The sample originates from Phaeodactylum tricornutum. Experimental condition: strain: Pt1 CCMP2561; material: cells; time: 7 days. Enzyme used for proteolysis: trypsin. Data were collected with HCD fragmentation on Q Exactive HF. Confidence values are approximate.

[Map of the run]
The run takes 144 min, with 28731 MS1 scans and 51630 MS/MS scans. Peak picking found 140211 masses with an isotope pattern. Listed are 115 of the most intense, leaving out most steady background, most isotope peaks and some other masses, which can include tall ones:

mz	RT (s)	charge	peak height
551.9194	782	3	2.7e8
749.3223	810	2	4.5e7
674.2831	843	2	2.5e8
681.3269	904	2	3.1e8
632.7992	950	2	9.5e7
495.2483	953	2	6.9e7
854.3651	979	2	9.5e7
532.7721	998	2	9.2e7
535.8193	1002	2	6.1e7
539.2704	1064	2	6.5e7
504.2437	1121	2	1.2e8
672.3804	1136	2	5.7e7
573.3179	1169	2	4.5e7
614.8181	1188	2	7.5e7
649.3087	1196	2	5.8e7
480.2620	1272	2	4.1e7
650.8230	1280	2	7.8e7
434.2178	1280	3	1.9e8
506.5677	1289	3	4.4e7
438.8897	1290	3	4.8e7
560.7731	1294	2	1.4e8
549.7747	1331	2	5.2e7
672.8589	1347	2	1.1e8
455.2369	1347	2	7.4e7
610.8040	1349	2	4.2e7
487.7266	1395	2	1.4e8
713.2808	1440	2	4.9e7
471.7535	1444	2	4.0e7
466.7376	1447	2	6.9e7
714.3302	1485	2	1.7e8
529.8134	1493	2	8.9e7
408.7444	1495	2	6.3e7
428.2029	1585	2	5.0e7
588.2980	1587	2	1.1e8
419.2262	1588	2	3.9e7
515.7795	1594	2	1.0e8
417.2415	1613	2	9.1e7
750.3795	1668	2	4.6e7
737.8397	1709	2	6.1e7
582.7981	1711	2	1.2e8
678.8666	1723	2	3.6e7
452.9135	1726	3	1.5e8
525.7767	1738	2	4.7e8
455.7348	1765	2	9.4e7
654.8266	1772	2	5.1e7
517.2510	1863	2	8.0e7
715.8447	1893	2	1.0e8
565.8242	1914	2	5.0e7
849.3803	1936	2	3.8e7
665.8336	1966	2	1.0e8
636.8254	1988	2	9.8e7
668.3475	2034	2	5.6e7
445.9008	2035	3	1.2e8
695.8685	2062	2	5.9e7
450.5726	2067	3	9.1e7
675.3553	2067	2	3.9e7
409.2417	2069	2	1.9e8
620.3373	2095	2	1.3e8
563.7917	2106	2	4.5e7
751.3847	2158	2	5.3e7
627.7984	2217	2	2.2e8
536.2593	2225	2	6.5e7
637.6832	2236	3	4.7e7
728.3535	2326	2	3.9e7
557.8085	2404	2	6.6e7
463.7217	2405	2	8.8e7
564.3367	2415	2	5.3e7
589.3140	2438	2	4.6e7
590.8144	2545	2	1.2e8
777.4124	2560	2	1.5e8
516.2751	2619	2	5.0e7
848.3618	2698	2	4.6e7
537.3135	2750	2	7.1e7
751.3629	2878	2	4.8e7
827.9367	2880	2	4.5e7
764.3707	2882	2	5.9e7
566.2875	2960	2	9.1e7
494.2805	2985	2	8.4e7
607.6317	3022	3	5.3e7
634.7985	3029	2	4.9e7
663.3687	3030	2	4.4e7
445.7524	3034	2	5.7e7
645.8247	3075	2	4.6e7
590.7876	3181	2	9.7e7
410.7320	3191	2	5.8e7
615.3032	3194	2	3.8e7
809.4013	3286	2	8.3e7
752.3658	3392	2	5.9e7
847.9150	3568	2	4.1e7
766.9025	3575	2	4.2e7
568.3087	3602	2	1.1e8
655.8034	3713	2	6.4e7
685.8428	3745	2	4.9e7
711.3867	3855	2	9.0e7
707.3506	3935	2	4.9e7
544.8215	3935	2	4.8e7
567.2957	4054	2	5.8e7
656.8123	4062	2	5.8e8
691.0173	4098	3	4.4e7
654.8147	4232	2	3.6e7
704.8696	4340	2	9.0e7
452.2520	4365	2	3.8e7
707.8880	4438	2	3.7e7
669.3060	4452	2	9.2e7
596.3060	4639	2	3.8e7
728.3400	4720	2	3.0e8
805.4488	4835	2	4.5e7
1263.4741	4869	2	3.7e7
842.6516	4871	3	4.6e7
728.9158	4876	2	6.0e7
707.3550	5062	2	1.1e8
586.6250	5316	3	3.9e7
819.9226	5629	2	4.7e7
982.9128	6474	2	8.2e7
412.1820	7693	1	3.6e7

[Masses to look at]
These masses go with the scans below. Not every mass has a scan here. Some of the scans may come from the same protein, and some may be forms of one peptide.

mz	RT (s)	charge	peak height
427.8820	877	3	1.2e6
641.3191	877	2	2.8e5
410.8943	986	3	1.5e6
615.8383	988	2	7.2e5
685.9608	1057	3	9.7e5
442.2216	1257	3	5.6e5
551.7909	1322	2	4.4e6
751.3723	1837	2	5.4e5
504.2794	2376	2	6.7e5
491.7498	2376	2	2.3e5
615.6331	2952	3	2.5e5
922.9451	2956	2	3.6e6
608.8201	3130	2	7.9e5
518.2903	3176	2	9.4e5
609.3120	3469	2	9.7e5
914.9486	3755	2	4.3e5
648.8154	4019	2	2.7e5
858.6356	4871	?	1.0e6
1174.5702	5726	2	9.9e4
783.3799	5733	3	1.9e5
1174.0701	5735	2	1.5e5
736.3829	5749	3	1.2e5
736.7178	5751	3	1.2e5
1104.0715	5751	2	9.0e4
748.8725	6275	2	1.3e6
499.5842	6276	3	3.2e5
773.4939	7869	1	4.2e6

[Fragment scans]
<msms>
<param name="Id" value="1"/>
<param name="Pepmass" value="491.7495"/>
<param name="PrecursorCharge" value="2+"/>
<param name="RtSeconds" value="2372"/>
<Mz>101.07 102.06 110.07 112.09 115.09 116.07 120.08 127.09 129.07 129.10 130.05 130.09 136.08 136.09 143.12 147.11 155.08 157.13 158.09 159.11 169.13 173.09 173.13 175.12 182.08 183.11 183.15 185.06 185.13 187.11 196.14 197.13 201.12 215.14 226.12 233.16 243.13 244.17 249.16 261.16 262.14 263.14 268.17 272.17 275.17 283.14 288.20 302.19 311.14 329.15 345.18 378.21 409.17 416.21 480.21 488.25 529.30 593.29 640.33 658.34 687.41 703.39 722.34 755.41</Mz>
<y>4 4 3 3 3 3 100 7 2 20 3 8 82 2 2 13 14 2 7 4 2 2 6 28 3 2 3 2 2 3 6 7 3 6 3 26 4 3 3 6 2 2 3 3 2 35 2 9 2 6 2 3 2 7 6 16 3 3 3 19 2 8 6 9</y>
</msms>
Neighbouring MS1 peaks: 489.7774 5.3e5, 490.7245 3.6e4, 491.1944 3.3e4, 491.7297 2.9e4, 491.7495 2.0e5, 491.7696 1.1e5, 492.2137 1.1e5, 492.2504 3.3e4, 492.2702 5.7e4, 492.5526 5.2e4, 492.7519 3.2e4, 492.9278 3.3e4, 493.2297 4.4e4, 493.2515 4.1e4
Peaks accounted for:
147.11 y1
262.14 y2
409.17 y3
480.21 y4
593.29 y5
722.34 y6
261.16 b2
129.10 y1-H2O
130.09 y1-NH3
345.18 y3-CH4SO
416.21 y4-CH4SO
529.30 y5-CH4SO
233.16 a2
102.06 imm E
120.08 imm F
Potential peptides:
- FLELAM(ox)DK [99%]
Source protein: D-lactate dehydrogenase (D-LCR, B7FZP8)

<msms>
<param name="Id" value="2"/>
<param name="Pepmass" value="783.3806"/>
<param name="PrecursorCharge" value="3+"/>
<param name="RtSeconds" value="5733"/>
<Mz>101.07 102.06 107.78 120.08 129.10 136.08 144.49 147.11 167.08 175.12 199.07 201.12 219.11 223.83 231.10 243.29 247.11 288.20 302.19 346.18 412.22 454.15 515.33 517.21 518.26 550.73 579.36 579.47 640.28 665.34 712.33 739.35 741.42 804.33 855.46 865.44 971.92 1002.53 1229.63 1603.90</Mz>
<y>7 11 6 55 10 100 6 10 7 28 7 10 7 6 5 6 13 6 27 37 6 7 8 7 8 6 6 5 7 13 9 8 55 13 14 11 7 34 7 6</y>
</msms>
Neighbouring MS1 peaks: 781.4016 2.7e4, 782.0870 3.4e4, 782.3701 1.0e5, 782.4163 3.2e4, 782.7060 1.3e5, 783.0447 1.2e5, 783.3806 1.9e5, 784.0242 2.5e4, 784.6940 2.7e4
Peaks accounted for:
175.12 y1
288.20 y2
515.33 y4
741.42 y6
855.46 y7
1002.53 y8
247.11 b2
346.18 b3
219.11 a2
101.07 imm Q
102.06 imm E
120.08 imm F
Potential peptides:
- M(ox)VVIDDDPSEVQFNPENLIR at M+2 [85%]
- something else [15%]
Source protein: Mitochondrial import inner membrane translocase subunit TIM50 (PTTT1_LOCUS1416, A0A8J9X0N9)

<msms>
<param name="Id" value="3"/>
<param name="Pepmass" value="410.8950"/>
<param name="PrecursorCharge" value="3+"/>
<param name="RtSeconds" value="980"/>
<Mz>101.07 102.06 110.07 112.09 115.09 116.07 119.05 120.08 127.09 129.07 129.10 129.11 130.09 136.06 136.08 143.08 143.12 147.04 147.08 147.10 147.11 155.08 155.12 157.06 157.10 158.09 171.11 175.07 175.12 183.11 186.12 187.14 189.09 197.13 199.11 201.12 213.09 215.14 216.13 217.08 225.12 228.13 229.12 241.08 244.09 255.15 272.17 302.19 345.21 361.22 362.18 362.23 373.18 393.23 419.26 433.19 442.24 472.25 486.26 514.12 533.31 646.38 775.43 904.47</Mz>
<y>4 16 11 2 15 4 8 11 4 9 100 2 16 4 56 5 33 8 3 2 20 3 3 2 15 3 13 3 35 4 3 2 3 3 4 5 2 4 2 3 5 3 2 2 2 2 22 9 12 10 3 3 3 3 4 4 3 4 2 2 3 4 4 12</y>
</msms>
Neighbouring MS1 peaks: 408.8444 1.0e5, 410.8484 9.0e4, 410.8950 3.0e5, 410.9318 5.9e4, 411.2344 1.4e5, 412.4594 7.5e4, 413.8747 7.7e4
Peaks accounted for:
147.11 y1
419.26 y4
533.31 y5
646.38 y6
775.43 y7
904.47 y8
157.10 b2
228.13 b3
130.09 y1-NH3
129.10 a2
102.06 imm E
Potential peptides:
- GVAVEELNSGKK [99%]
Source protein: Uncharacterized protein (PTTT1_LOCUS6283, A0A8J9X0Y9)

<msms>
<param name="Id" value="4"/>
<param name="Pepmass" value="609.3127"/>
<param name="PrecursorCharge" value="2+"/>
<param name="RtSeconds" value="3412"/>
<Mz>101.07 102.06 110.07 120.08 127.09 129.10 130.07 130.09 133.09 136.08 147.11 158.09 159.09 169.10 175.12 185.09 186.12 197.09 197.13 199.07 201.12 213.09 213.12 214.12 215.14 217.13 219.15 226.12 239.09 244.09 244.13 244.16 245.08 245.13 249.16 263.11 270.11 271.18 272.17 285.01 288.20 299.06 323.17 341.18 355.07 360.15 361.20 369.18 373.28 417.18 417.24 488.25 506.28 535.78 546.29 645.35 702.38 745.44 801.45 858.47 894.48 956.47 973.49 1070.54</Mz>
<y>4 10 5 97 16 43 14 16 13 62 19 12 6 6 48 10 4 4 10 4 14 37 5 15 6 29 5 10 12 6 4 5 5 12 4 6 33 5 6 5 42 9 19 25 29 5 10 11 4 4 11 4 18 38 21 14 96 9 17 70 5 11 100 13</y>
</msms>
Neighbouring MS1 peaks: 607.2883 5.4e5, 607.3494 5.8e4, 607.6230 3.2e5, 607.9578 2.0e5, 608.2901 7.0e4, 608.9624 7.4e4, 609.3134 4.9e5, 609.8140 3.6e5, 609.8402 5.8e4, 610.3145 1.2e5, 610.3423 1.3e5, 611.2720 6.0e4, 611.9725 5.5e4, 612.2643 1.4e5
Peaks accounted for:
175.12 y1
288.20 y2
417.24 y3
546.29 y4
645.35 y5
702.38 y6
801.45 y7
858.47 y8
973.49 y9
1070.54 y10
535.78 y10^2
245.13 b2
360.15 b3
417.18 b4
158.09 y1-NH3
271.18 y2-NH3
956.47 y9-NH3
217.13 a2
185.09 int(PN(deam)-CO)
213.09 int(PN(deam))
214.12 int(GVG)
270.11 int(PN(deam)G)
369.18 int(PN(deam)GV)
102.06 imm E
120.08 imm F
Potential peptides:
- FPN(deam)GVGVEELR [99%]
Source protein: Uncharacterized protein (PTTT1_LOCUS6283, A0A8J9X0Y9)

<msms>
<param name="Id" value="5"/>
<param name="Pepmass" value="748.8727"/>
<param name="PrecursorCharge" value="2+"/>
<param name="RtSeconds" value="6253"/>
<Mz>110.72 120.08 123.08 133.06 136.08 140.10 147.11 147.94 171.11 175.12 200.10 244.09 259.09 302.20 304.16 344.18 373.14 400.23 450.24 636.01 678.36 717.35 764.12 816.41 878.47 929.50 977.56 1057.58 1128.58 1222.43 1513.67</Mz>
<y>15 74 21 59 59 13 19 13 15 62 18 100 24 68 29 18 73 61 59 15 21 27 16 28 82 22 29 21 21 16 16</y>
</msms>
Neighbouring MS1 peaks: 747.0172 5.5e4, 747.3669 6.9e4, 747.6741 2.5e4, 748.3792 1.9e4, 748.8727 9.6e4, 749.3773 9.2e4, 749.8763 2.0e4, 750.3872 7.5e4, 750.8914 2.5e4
Peaks accounted for:
175.12 y1
450.24 y3
678.36 y5
878.47 y7
244.09 b2
373.14 b3
120.08 imm F
Potential peptides:
- DQEFVSIIDQFR [99%]
Source protein: Uncharacterized protein (PTTT1_LOCUS6283, A0A8J9X0Y9)

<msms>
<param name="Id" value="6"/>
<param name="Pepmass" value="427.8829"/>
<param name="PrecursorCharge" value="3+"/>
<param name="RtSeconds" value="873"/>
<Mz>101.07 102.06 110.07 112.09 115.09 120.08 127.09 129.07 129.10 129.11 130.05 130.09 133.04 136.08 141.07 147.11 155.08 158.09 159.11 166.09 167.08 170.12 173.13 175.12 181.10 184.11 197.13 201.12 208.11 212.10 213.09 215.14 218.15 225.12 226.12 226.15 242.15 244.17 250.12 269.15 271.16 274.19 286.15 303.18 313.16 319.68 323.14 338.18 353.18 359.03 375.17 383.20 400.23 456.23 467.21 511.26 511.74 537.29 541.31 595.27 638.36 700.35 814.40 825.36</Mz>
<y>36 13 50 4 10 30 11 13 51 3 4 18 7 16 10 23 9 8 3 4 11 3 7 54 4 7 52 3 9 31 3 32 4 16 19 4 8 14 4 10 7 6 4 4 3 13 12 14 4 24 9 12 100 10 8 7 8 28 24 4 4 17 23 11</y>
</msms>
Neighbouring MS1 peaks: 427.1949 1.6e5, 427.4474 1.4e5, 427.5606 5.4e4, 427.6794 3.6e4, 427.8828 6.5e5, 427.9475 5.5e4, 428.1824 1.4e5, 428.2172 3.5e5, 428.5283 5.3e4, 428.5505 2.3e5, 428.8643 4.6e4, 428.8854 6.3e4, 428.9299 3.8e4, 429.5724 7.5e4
Peaks accounted for:
175.12 y1
303.18 y2
400.23 y3
537.29 y4
269.15 y4^2
700.35 y5
814.40 y6
456.23 y7^2
158.09 y1-NH3
286.15 y2-NH3
383.20 y3-NH3
511.74 y8-NH3^2
225.12 b2-H2O
353.18 b3-H2O
102.06 a1
215.14 a2
184.11 int(PN-CO)
212.10 int(PN)
226.12 int(QP)
242.15 int(LQ)
375.17 int(PNY)
101.07 imm Q
110.07 imm H
112.09 imm R-NH3
129.11 imm R
136.08 imm Y
Potential peptides:
- ELQPNYHPQR [99%]
Source protein: Uncharacterized protein (PTTT1_LOCUS6283, A0A8J9X0Y9)

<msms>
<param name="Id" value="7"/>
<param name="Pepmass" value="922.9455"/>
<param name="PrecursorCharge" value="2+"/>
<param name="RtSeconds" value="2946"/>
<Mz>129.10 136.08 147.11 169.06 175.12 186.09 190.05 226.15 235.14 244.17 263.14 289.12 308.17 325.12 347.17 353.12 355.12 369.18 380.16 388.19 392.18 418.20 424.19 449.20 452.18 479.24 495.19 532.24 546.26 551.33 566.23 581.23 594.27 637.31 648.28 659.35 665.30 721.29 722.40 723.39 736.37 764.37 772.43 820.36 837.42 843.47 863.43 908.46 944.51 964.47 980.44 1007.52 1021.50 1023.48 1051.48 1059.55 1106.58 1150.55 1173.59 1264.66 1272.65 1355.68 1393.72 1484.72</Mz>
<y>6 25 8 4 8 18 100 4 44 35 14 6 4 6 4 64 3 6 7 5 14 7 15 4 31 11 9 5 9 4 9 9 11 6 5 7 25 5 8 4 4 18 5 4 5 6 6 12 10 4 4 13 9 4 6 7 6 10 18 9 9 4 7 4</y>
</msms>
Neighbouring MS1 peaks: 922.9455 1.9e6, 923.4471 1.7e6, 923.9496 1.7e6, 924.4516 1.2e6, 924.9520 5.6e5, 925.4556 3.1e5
Peaks accounted for:
147.11 y1
244.17 y2
551.33 y5
722.40 y7
837.42 y8
908.46 y9
1007.52 y10
1264.66 y13
1393.72 y14
190.05 b1
353.12 b2
452.18 b3
581.23 b4
129.10 y1-H2O
226.15 y2-H2O
289.12 b2-CH4SO
388.19 b3-CH4SO
721.29 b6-H2O
820.36 b7-H2O
325.12 a2
424.19 a3
235.14 int(YV-CO)
263.14 int(YV)
308.17 int(HAV)
380.16 int(GNHA)
392.18 int(YVE)
449.20 int(YVEG)
136.08 imm Y
Potential peptides:
- (ac)-M(ox)YVEGTVVADGNHAVPK [99%]
Source protein: Uncharacterized protein (PTTT1_LOCUS6283, A0A8J9X0Y9)

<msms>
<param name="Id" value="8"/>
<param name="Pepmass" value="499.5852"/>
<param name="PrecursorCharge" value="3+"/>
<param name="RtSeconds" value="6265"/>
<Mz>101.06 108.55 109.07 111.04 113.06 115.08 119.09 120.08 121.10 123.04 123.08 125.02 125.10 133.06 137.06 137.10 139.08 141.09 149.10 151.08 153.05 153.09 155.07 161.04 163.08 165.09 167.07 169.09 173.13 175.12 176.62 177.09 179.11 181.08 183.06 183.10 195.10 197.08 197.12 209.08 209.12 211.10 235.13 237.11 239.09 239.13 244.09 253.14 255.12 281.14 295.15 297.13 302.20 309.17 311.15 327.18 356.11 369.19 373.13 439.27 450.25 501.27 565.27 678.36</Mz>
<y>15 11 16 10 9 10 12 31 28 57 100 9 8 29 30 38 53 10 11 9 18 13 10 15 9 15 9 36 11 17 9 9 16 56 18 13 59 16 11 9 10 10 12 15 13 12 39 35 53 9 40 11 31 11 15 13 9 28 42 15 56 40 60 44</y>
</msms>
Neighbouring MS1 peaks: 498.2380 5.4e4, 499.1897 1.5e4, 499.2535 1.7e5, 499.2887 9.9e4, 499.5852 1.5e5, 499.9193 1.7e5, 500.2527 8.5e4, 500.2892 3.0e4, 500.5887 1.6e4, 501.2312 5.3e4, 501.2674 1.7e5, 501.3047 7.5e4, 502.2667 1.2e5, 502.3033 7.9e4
Same neutral mass as scan 5, in a different charge state and at about the same time. The peaks in common include scan 5's b2, b3, y1, y3 and y5.
Peaks accounted for:
175.12 y1
450.25 y3
565.27 y4
678.36 y5
244.09 b2
373.13 b3
356.11 b3-NH3
120.08 imm F
Potential peptides:
- DQEFVSIIDQFR [99%]
Source protein: Uncharacterized protein (PTTT1_LOCUS6283, A0A8J9X0Y9)

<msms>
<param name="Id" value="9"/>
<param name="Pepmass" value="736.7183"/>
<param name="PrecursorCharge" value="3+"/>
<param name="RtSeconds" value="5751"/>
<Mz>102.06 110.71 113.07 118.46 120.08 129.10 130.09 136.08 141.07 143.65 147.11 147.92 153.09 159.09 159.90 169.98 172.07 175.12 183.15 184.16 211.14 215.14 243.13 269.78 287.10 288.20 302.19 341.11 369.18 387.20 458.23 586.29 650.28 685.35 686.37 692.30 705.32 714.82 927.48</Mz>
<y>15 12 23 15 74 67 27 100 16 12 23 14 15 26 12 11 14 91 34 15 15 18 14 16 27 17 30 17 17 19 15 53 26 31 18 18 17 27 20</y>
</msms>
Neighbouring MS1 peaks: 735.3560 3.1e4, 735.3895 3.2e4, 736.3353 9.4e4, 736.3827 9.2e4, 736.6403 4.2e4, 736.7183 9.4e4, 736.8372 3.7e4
Peaks accounted for:
175.12 y1
387.20 y3
458.23 y4
586.29 y5
685.35 y6
927.48 y8
172.07 b2
287.10 b3
341.11 b4-NH3
102.06 imm E
Potential peptides:
- GNDAAPISGN(deam)GVLIELVQAPDR at M+1 [75%]
- GNDAAPISGNGVLIELVQAPDR at M+2 [15%]
The 1 Da shift has two readings: isotope or deamidation.
Source protein: VOC domain-containing protein (PHATR_46728, B5Y3L3)

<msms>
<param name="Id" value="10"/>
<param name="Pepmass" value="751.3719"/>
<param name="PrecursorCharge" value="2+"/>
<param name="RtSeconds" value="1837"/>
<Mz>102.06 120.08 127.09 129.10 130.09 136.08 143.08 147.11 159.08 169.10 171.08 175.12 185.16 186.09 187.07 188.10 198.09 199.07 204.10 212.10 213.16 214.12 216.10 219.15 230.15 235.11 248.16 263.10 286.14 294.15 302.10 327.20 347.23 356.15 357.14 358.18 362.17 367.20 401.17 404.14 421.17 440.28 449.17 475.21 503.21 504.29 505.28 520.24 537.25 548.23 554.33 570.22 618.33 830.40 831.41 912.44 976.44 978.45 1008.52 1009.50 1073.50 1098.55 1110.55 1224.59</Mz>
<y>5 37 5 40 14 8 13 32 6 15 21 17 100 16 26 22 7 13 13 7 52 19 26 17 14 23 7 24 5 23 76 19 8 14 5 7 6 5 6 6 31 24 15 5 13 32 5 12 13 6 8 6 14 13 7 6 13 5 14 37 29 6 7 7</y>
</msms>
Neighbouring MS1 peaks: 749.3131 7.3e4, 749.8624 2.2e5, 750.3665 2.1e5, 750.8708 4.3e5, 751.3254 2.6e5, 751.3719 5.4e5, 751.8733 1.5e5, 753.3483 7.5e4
Peaks accounted for:
147.11 y1
367.20 y3
830.40 y8
912.44 b10
129.10 y1-H2O
130.09 y1-NH3
199.07 b2-H2O
102.06 a1
136.08 imm Y
Potential peptides:
- ESANPAVAATGYGYK at M+3 [40%]
- something else [60%]
Source protein: D-lactate dehydrogenase (D-LCR, B7FZP8), if the peptide is right

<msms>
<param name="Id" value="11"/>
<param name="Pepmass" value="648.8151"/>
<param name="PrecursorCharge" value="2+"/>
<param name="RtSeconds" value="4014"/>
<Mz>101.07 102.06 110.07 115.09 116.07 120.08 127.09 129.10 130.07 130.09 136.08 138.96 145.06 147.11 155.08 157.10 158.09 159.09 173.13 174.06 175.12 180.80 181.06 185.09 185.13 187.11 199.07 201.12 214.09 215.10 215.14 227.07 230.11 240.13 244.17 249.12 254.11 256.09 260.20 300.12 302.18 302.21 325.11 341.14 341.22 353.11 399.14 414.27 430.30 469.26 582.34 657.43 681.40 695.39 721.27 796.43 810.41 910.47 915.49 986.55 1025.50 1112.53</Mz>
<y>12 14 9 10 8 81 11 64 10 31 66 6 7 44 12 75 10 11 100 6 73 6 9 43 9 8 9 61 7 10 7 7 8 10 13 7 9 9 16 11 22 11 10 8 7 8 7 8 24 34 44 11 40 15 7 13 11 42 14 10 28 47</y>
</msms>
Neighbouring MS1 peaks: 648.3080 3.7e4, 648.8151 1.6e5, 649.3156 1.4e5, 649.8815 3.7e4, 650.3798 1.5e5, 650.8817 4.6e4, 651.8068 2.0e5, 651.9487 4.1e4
Peaks accounted for:
175.12 y1
469.26 y3
582.34 y4
681.40 y5
796.43 y6
910.47 y7
1025.50 y8
1112.53 y9
185.09 b2
158.09 y1-NH3
254.11 b3-H2O
157.10 a2
300.12 int(PSD)
120.08 imm F
Potential peptides:
- SPSDNDVIFFR [99%]
Source protein: D-lactate dehydrogenase (D-LCR, B7FZP8)

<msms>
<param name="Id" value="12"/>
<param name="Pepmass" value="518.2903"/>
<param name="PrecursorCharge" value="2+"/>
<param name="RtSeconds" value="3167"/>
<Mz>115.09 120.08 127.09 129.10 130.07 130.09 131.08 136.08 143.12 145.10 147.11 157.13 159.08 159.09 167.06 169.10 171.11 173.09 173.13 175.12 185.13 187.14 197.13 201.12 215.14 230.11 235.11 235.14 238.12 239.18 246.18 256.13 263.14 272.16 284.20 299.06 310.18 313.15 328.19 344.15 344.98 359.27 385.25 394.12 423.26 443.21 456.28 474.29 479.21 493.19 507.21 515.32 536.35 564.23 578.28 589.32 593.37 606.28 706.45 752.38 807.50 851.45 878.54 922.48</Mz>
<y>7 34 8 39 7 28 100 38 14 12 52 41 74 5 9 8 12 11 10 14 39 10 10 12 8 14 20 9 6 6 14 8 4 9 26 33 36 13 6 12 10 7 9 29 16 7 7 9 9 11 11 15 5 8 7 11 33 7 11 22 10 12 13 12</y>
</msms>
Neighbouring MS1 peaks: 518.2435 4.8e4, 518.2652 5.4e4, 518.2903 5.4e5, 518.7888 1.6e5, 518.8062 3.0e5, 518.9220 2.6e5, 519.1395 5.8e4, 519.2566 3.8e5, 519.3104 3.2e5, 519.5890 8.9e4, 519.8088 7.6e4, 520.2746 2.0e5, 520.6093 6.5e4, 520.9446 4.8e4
Peaks accounted for:
147.11 y1
246.18 y2
359.27 y3
474.29 y4
589.32 y5
752.38 y6
851.45 y7
922.48 y8
185.13 b2
284.20 b3
129.10 y1-H2O
130.09 y1-NH3
456.28 y4-H2O
157.13 a2
328.19 int(DLV)
344.15 int(DDL)
394.12 int(YDD)
443.21 int(DDLV)
493.19 int(VYDD)
507.21 int(YDDL)
136.08 imm Y
Potential peptides:
- IAVYDDLVK [99%]
Source protein: Uncharacterized protein (PTTT1_LOCUS6283, A0A8J9X0Y9)

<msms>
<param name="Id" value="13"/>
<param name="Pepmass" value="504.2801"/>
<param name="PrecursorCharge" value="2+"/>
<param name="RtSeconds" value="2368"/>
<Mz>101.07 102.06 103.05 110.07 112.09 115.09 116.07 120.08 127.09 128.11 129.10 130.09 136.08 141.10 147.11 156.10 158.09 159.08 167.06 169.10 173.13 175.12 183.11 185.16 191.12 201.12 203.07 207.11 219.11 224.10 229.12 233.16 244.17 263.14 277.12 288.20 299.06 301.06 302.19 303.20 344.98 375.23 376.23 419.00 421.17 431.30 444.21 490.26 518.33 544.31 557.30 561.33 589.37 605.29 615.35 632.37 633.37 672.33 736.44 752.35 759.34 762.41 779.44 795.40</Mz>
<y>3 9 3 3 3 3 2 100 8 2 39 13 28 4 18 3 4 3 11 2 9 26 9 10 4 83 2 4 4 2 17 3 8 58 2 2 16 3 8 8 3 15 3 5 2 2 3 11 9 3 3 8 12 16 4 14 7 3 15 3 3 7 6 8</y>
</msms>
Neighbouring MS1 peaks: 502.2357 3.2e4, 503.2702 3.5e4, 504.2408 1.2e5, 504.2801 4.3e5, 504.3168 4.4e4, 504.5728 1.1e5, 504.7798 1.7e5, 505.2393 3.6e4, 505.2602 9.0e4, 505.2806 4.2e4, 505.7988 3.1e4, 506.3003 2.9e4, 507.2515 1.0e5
Peaks accounted for:
147.11 y1
303.20 y3
561.33 y5
632.37 y6
779.44 y7
229.12 b2
129.10 y1-H2O
130.09 y1-NH3
615.35 y6-NH3
762.41 y7-NH3
201.12 a2
120.08 imm F
Potential peptides:
- DLFASK(carb)GVK [80%]
- something else [20%]
Source protein: Uncharacterized protein (PTTT1_LOCUS6283, A0A8J9X0Y9), if the peptide is right

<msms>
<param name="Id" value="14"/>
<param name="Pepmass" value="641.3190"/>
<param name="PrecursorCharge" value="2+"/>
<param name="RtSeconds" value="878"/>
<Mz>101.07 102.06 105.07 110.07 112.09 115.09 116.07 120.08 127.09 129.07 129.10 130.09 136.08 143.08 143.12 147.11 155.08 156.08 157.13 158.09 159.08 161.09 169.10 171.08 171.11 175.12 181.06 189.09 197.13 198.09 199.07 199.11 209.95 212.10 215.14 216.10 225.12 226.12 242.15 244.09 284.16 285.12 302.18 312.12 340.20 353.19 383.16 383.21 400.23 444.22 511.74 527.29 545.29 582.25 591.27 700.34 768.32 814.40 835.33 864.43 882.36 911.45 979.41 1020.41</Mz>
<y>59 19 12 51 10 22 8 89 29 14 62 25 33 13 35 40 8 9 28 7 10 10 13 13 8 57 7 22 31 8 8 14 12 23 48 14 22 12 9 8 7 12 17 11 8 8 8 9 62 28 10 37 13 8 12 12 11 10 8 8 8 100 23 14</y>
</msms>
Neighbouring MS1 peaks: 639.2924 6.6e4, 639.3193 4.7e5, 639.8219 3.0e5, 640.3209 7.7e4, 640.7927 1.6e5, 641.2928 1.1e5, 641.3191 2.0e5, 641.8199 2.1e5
The same neutral mass as scan 6, in a different charge state and at about the same time. Recurring here: that scan's y1, y3 and y6.
Peaks accounted for:
175.12 y1
400.23 y3
814.40 y6
911.45 y7
158.09 y1-NH3
383.21 y3-NH3
511.74 y8-NH3^2
225.12 b2-H2O
353.19 b3-H2O
102.06 a1
215.14 a2
101.07 imm Q
110.07 imm H
112.09 imm R-NH3
136.08 imm Y
Potential peptides:
- ELQPNYHPQR [98%]
Source protein: Uncharacterized protein (PTTT1_LOCUS6283, A0A8J9X0Y9)

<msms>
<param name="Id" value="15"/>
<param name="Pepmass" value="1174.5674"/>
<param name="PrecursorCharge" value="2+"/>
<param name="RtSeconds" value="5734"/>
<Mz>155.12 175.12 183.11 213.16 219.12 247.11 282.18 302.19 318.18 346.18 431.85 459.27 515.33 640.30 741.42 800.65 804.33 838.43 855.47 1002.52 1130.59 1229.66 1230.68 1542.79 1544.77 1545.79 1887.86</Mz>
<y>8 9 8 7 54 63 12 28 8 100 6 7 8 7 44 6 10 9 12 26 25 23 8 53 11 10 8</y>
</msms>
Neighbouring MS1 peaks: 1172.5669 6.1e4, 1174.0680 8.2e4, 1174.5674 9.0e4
Peaks accounted for:
175.12 y1
515.33 y4
741.42 y6
855.47 y7
1002.52 y8
1130.59 y9
1229.66 y10
1542.79 y13
1887.86 y16
247.11 b2
346.18 b3
459.27 b4
804.33 b7
183.11 b2-CH4SO
282.18 b3-CH4SO
219.12 a2
318.18 a3
213.16 int(VI)
Potential peptides:
- M(ox)VVIDDDPSEVQFNPENLIR at M+2 [99%]
Source protein: Mitochondrial import inner membrane translocase subunit TIM50 (PTTT1_LOCUS1416, A0A8J9X0N9)

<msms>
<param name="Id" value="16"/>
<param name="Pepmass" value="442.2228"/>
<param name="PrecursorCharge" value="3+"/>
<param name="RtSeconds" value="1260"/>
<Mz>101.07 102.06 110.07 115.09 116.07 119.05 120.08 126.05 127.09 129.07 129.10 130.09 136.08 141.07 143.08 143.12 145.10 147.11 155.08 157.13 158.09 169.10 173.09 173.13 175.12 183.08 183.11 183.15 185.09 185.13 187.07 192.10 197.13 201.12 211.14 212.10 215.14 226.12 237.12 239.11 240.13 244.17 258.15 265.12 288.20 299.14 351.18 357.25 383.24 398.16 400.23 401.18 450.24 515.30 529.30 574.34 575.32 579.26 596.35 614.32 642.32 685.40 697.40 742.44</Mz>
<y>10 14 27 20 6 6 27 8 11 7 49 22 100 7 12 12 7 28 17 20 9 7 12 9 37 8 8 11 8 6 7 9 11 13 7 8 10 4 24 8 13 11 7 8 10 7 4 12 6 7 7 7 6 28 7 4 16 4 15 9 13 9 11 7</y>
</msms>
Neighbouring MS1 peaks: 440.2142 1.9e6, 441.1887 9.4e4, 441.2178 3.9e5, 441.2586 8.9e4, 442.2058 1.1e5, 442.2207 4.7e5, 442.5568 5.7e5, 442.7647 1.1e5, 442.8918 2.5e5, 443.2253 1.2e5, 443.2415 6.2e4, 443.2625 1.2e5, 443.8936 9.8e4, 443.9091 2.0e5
Peaks accounted for:
147.11 y1
383.24 y3
596.35 y6
697.40 y7
129.10 y1-H2O
130.09 y1-NH3
183.08 b2-H2O
102.06 a1
173.09 a2
351.18 int(GGVH)
110.07 imm H
136.08 imm Y
Potential peptides:
- EATYYTGGVHVK [90%]
Source protein: Mitochondrial import inner membrane translocase subunit TIM50 (PTTT1_LOCUS1416, A0A8J9X0N9)

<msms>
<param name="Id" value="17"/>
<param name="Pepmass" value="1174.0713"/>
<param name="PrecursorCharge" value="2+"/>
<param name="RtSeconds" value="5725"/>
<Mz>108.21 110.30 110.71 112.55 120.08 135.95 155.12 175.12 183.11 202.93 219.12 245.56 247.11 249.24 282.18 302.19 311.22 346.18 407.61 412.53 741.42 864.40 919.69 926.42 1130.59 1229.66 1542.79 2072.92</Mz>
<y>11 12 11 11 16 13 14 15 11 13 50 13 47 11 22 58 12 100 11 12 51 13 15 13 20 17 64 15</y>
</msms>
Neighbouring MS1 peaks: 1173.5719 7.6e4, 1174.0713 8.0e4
Peaks accounted for:
175.12 y1
741.42 y6
1130.59 y9
1229.66 y10
1542.79 y13
247.11 b2
346.18 b3
183.11 b2-CH4SO
282.18 b3-CH4SO
219.12 a2
120.08 imm F
Potential peptides:
- M(ox)VVIDDDPSEVQFNPENLIR at M+1 [90%]
Source protein: Mitochondrial import inner membrane translocase subunit TIM50 (PTTT1_LOCUS1416, A0A8J9X0N9)

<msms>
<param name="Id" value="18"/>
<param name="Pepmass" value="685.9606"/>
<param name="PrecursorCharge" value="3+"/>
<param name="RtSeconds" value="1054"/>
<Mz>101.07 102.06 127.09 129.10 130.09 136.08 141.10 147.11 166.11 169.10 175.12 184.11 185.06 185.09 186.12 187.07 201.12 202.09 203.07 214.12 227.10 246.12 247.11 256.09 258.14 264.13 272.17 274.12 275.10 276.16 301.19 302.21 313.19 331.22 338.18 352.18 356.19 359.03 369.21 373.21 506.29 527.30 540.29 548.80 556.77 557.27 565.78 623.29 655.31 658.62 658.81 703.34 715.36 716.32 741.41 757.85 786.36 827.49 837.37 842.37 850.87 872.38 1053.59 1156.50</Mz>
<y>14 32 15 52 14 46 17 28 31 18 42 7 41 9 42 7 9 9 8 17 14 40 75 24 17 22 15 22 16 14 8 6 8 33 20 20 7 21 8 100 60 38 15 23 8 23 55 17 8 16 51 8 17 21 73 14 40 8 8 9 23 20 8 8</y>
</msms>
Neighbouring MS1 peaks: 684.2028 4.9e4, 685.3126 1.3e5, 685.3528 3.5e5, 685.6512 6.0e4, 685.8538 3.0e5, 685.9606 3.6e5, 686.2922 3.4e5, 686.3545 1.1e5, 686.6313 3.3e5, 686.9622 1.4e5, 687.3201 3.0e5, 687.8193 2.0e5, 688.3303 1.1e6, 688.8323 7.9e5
Peaks accounted for:
175.12 y1
331.22 y2
166.11 y2^2
703.34 y5
352.18 y5^2
565.78 y9^2
623.29 y10^2
658.81 y11^2
716.32 y12^2
557.27 y4-NH3
872.38 y7-NH3
556.77 y9-H2O^2
274.12 b2-H2O
275.10 b2-NH3
101.07 a1
264.13 a2
313.19 int(QIA)
102.06 imm E
136.08 imm Y
Potential peptides:
- QYEGM(ox)DADQIADEQDRR [90%]
Source protein: Mitochondrial import inner membrane translocase subunit TIM50 (PTTT1_LOCUS1416, A0A8J9X0N9)

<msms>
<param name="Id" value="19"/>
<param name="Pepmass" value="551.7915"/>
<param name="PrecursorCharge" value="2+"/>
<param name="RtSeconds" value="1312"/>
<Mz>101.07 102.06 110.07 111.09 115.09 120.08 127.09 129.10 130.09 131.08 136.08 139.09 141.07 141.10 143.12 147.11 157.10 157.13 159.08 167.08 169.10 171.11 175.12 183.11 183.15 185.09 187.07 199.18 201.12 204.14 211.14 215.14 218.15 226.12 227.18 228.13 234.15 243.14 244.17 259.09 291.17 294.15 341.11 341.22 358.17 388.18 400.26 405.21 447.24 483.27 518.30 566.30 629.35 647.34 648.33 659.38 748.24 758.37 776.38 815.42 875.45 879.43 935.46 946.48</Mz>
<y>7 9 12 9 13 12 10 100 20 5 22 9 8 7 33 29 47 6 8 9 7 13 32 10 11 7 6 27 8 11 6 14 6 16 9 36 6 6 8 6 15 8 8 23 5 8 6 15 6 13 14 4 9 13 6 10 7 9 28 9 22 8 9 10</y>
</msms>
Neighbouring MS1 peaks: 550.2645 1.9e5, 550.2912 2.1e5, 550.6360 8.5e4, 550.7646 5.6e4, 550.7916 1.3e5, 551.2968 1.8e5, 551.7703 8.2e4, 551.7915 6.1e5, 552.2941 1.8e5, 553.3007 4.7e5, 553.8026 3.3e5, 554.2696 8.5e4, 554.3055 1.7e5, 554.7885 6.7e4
Against scan 3, this peptide measures about 128.09 Da lighter. Recurring here: that scan's b2, b3 and y1. Shifted by that mass: scan 3's y4 to 291.17 (y3 here), y5 to 405.21 (y4 here), y6 to 518.30 (y5 here), y7 to 647.34 (y6 here), y8 to 776.38 (y7 here).
Peaks accounted for:
147.11 y1
204.14 y2
291.17 y3
405.21 y4
518.30 y5
647.34 y6
776.38 y7
875.45 y8
946.48 y9
157.10 b2
228.13 b3
130.09 y1-NH3
388.18 y4-NH3
758.37 y7-H2O
139.09 b2-H2O
129.10 a2
143.12 int(VA-CO)
171.11 int(VA)
215.14 int(EL-CO)
243.14 int(EL)
259.09 int(EE)
102.06 imm E
Potential peptides:
- GVAVEELNSGK [99%]
Source protein: Uncharacterized protein (PTTT1_LOCUS6283, A0A8J9X0Y9)

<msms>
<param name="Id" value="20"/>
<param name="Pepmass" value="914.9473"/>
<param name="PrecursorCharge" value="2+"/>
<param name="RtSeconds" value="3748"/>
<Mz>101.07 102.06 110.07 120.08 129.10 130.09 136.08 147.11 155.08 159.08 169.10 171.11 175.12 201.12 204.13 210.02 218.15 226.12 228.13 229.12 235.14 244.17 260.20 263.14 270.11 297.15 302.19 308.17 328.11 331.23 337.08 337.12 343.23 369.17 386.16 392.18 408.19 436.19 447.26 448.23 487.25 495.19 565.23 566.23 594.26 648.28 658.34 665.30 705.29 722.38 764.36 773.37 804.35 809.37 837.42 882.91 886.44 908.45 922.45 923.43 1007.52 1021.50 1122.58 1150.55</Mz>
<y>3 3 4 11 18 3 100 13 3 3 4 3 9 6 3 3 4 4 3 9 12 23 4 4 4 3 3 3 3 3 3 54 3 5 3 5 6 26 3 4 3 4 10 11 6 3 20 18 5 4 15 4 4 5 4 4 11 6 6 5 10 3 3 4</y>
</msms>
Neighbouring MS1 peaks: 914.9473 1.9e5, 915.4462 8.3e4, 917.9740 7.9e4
Against scan 7, the neutral mass is about 16.00 Da lighter. Recurring here: scan 7's y1, y2, y8, y9 and y10. Shifted by that mass: that scan's b2 to 337.12, b3 to 436.19, b4 to 565.23.
Peaks accounted for:
147.11 y1
244.17 y2
343.23 y3
722.38 y7
837.42 y8
908.45 y9
1007.52 y10
337.12 b2
436.19 b3
565.23 b4
129.10 y1-H2O
130.09 y1-NH3
705.29 b6-H2O
804.35 b7-H2O
408.19 a3
159.08 int(GT)
171.11 int(VA)
201.12 int(TV)
229.12 int(VE)
235.14 int(YV-CO)
263.14 int(YV)
308.17 int(HAV)
392.18 int(YVE)
102.06 imm E
110.07 imm H
136.08 imm Y
Potential peptides:
- (ac)-MYVEGTVVADGNHAVPK [99%]
Source protein: Uncharacterized protein (PTTT1_LOCUS6283, A0A8J9X0Y9)

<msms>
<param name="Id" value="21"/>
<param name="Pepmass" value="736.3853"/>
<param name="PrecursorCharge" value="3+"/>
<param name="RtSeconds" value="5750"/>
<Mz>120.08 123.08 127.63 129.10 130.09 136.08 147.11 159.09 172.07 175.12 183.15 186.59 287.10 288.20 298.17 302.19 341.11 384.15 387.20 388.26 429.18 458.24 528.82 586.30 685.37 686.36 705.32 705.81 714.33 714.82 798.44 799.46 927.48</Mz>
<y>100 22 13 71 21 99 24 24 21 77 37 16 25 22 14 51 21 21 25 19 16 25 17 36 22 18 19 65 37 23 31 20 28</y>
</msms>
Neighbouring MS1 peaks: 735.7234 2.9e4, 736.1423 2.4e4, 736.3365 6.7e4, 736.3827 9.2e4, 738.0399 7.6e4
Peaks accounted for:
175.12 y1
387.20 y3
458.24 y4
586.30 y5
685.37 y6
798.44 y7
927.48 y8
172.07 b2
287.10 b3
429.18 b5
341.11 b4-NH3
Potential peptides:
- GNDAAPISGNGVLIELVQAPDR at M+1 [55%]
- GNDAAPISGN(deam)GVLIELVQAPDR [35%]
The 1 Da shift has two readings: isotope or deamidation.
Source protein: VOC domain-containing protein (PHATR_46728, B5Y3L3)

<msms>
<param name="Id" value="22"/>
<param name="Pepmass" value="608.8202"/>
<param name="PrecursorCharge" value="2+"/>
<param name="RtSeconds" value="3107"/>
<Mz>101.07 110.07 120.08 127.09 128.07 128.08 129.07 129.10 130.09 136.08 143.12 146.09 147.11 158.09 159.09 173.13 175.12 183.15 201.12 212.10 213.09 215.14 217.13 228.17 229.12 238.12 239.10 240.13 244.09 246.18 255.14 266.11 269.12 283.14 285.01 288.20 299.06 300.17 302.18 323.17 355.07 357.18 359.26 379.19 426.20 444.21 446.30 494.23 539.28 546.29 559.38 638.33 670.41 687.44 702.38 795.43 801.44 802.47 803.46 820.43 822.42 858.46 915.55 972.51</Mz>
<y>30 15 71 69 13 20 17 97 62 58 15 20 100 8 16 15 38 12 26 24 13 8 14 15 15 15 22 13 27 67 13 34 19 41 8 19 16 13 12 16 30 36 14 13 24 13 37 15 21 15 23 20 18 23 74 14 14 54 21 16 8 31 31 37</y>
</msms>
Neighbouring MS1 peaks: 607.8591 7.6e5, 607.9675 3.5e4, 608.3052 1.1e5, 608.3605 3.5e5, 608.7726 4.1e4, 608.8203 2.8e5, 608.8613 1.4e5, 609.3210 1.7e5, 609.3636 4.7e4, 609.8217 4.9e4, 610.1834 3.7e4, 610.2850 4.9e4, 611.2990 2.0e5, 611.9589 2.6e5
Compared with scan 4, the neutral mass is about 0.98 Da lighter. The peaks in common include scan 4's y1, y2, y4, y6, y7 and y8. Moved by the same mass: scan 4's y9 to 972.51.
Peaks accounted for:
175.12 y1
288.20 y2
546.29 y4
702.38 y6
801.44 y7
858.46 y8
972.51 y9
158.09 y1-NH3
217.13 a2
120.08 imm F
Potential peptides:
- FPNGVGVEELR [99%]
Source protein: Uncharacterized protein (PTTT1_LOCUS6283, A0A8J9X0Y9)

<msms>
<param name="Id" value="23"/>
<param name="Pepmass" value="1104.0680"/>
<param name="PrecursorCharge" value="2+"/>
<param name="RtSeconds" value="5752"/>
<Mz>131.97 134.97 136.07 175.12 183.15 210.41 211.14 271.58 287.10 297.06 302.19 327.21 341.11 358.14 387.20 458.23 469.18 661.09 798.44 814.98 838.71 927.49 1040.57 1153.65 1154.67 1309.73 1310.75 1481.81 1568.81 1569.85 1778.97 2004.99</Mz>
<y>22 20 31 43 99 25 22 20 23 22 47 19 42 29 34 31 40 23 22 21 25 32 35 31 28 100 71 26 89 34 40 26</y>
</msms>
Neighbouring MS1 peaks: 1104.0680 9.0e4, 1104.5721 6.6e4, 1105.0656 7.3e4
Peaks accounted for:
175.12 y1
387.20 y3
458.23 y4
798.44 y7
927.49 y8
1040.57 y9
1153.65 y10
1309.73 y12
1481.81 y14
1568.81 y15
1778.97 y17
287.10 b3
358.14 b4
341.11 b4-NH3
183.15 int(PI-CO)
211.14 int(PI)
Potential peptides:
- GNDAAPISGN(deam)GVLIELVQAPDR [98%]
Source protein: VOC domain-containing protein (PHATR_46728, B5Y3L3)

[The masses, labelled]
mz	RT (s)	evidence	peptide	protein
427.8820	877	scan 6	ELQPNYHPQR	Uncharacterized protein (A0A8J9X0Y9)
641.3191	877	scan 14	ELQPNYHPQR	Uncharacterized protein (A0A8J9X0Y9)
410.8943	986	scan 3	GVAVEELNSGKK	Uncharacterized protein (A0A8J9X0Y9)
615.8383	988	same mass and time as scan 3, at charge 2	GVAVEELNSGKK	Uncharacterized protein (A0A8J9X0Y9)
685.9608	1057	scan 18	QYEGM(ox)DADQIADEQDRR	Mitochondrial import inner membrane translocase subunit TIM50 (A0A8J9X0N9)
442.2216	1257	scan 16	EATYYTGGVHVK	Mitochondrial import inner membrane translocase subunit TIM50 (A0A8J9X0N9)
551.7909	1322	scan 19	GVAVEELNSGK	Uncharacterized protein (A0A8J9X0Y9)
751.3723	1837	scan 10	ESANPAVAATGYGYK at M+3 (only a guess)	D-LCR, if the peptide is right
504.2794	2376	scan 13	DLFASK(carb)GVK (uncertain)	Uncharacterized protein (A0A8J9X0Y9), if the peptide is right
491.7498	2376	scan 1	FLELAM(ox)DK	D-LCR
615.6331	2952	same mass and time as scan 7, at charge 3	(ac)-M(ox)YVEGTVVADGNHAVPK	Uncharacterized protein (A0A8J9X0Y9)
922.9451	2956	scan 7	(ac)-M(ox)YVEGTVVADGNHAVPK	Uncharacterized protein (A0A8J9X0Y9)
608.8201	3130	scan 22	FPNGVGVEELR	Uncharacterized protein (A0A8J9X0Y9)
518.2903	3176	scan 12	IAVYDDLVK	Uncharacterized protein (A0A8J9X0Y9)
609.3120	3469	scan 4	FPN(deam)GVGVEELR	Uncharacterized protein (A0A8J9X0Y9)
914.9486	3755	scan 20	(ac)-MYVEGTVVADGNHAVPK	Uncharacterized protein (A0A8J9X0Y9)
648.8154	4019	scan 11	SPSDNDVIFFR	D-LCR
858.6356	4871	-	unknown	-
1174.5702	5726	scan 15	M(ox)VVIDDDPSEVQFNPENLIR at M+2	Mitochondrial import inner membrane translocase subunit TIM50 (A0A8J9X0N9)
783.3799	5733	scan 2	M(ox)VVIDDDPSEVQFNPENLIR at M+2	Mitochondrial import inner membrane translocase subunit TIM50 (A0A8J9X0N9)
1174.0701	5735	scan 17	M(ox)VVIDDDPSEVQFNPENLIR at M+1	Mitochondrial import inner membrane translocase subunit TIM50 (A0A8J9X0N9)
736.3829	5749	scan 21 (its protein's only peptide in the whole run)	GNDAAPISGNGVLIELVQAPDR at M+1 (uncertain)	VOC domain-containing protein (B5Y3L3) (rests on one peptide)
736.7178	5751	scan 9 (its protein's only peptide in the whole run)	GNDAAPISGN(deam)GVLIELVQAPDR at M+1 (uncertain)	VOC domain-containing protein (B5Y3L3) (rests on one peptide)
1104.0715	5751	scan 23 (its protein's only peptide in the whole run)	GNDAAPISGN(deam)GVLIELVQAPDR	VOC domain-containing protein (B5Y3L3) (rests on one peptide)
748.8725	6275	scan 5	DQEFVSIIDQFR	Uncharacterized protein (A0A8J9X0Y9)
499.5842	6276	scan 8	DQEFVSIIDQFR	Uncharacterized protein (A0A8J9X0Y9)
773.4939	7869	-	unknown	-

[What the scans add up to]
- Scans 1 and 11: 2 peptides of D-lactate dehydrogenase (D-LCR, B7FZP8). These scans cover residues 39-49 and 341-348 of its 507 residues. Scan 10 may belong here too.
- Scans 2, 15, 16, 17 and 18: 3 peptides of Mitochondrial import inner membrane translocase subunit TIM50 (PTTT1_LOCUS1416, A0A8J9X0N9). These scans cover residues 85-96, 108-127 and 166-182 of its 204 residues.
- Scans 3, 4, 5, 6, 7, 8, 12, 14, 19, 20 and 22: 7 peptides of Uncharacterized protein (PTTT1_LOCUS6283, A0A8J9X0Y9). These scans cover residues 1-29, 49-57, 74-85, 144-154 and 255-264 of its 276 residues. Scan 13 may belong here too.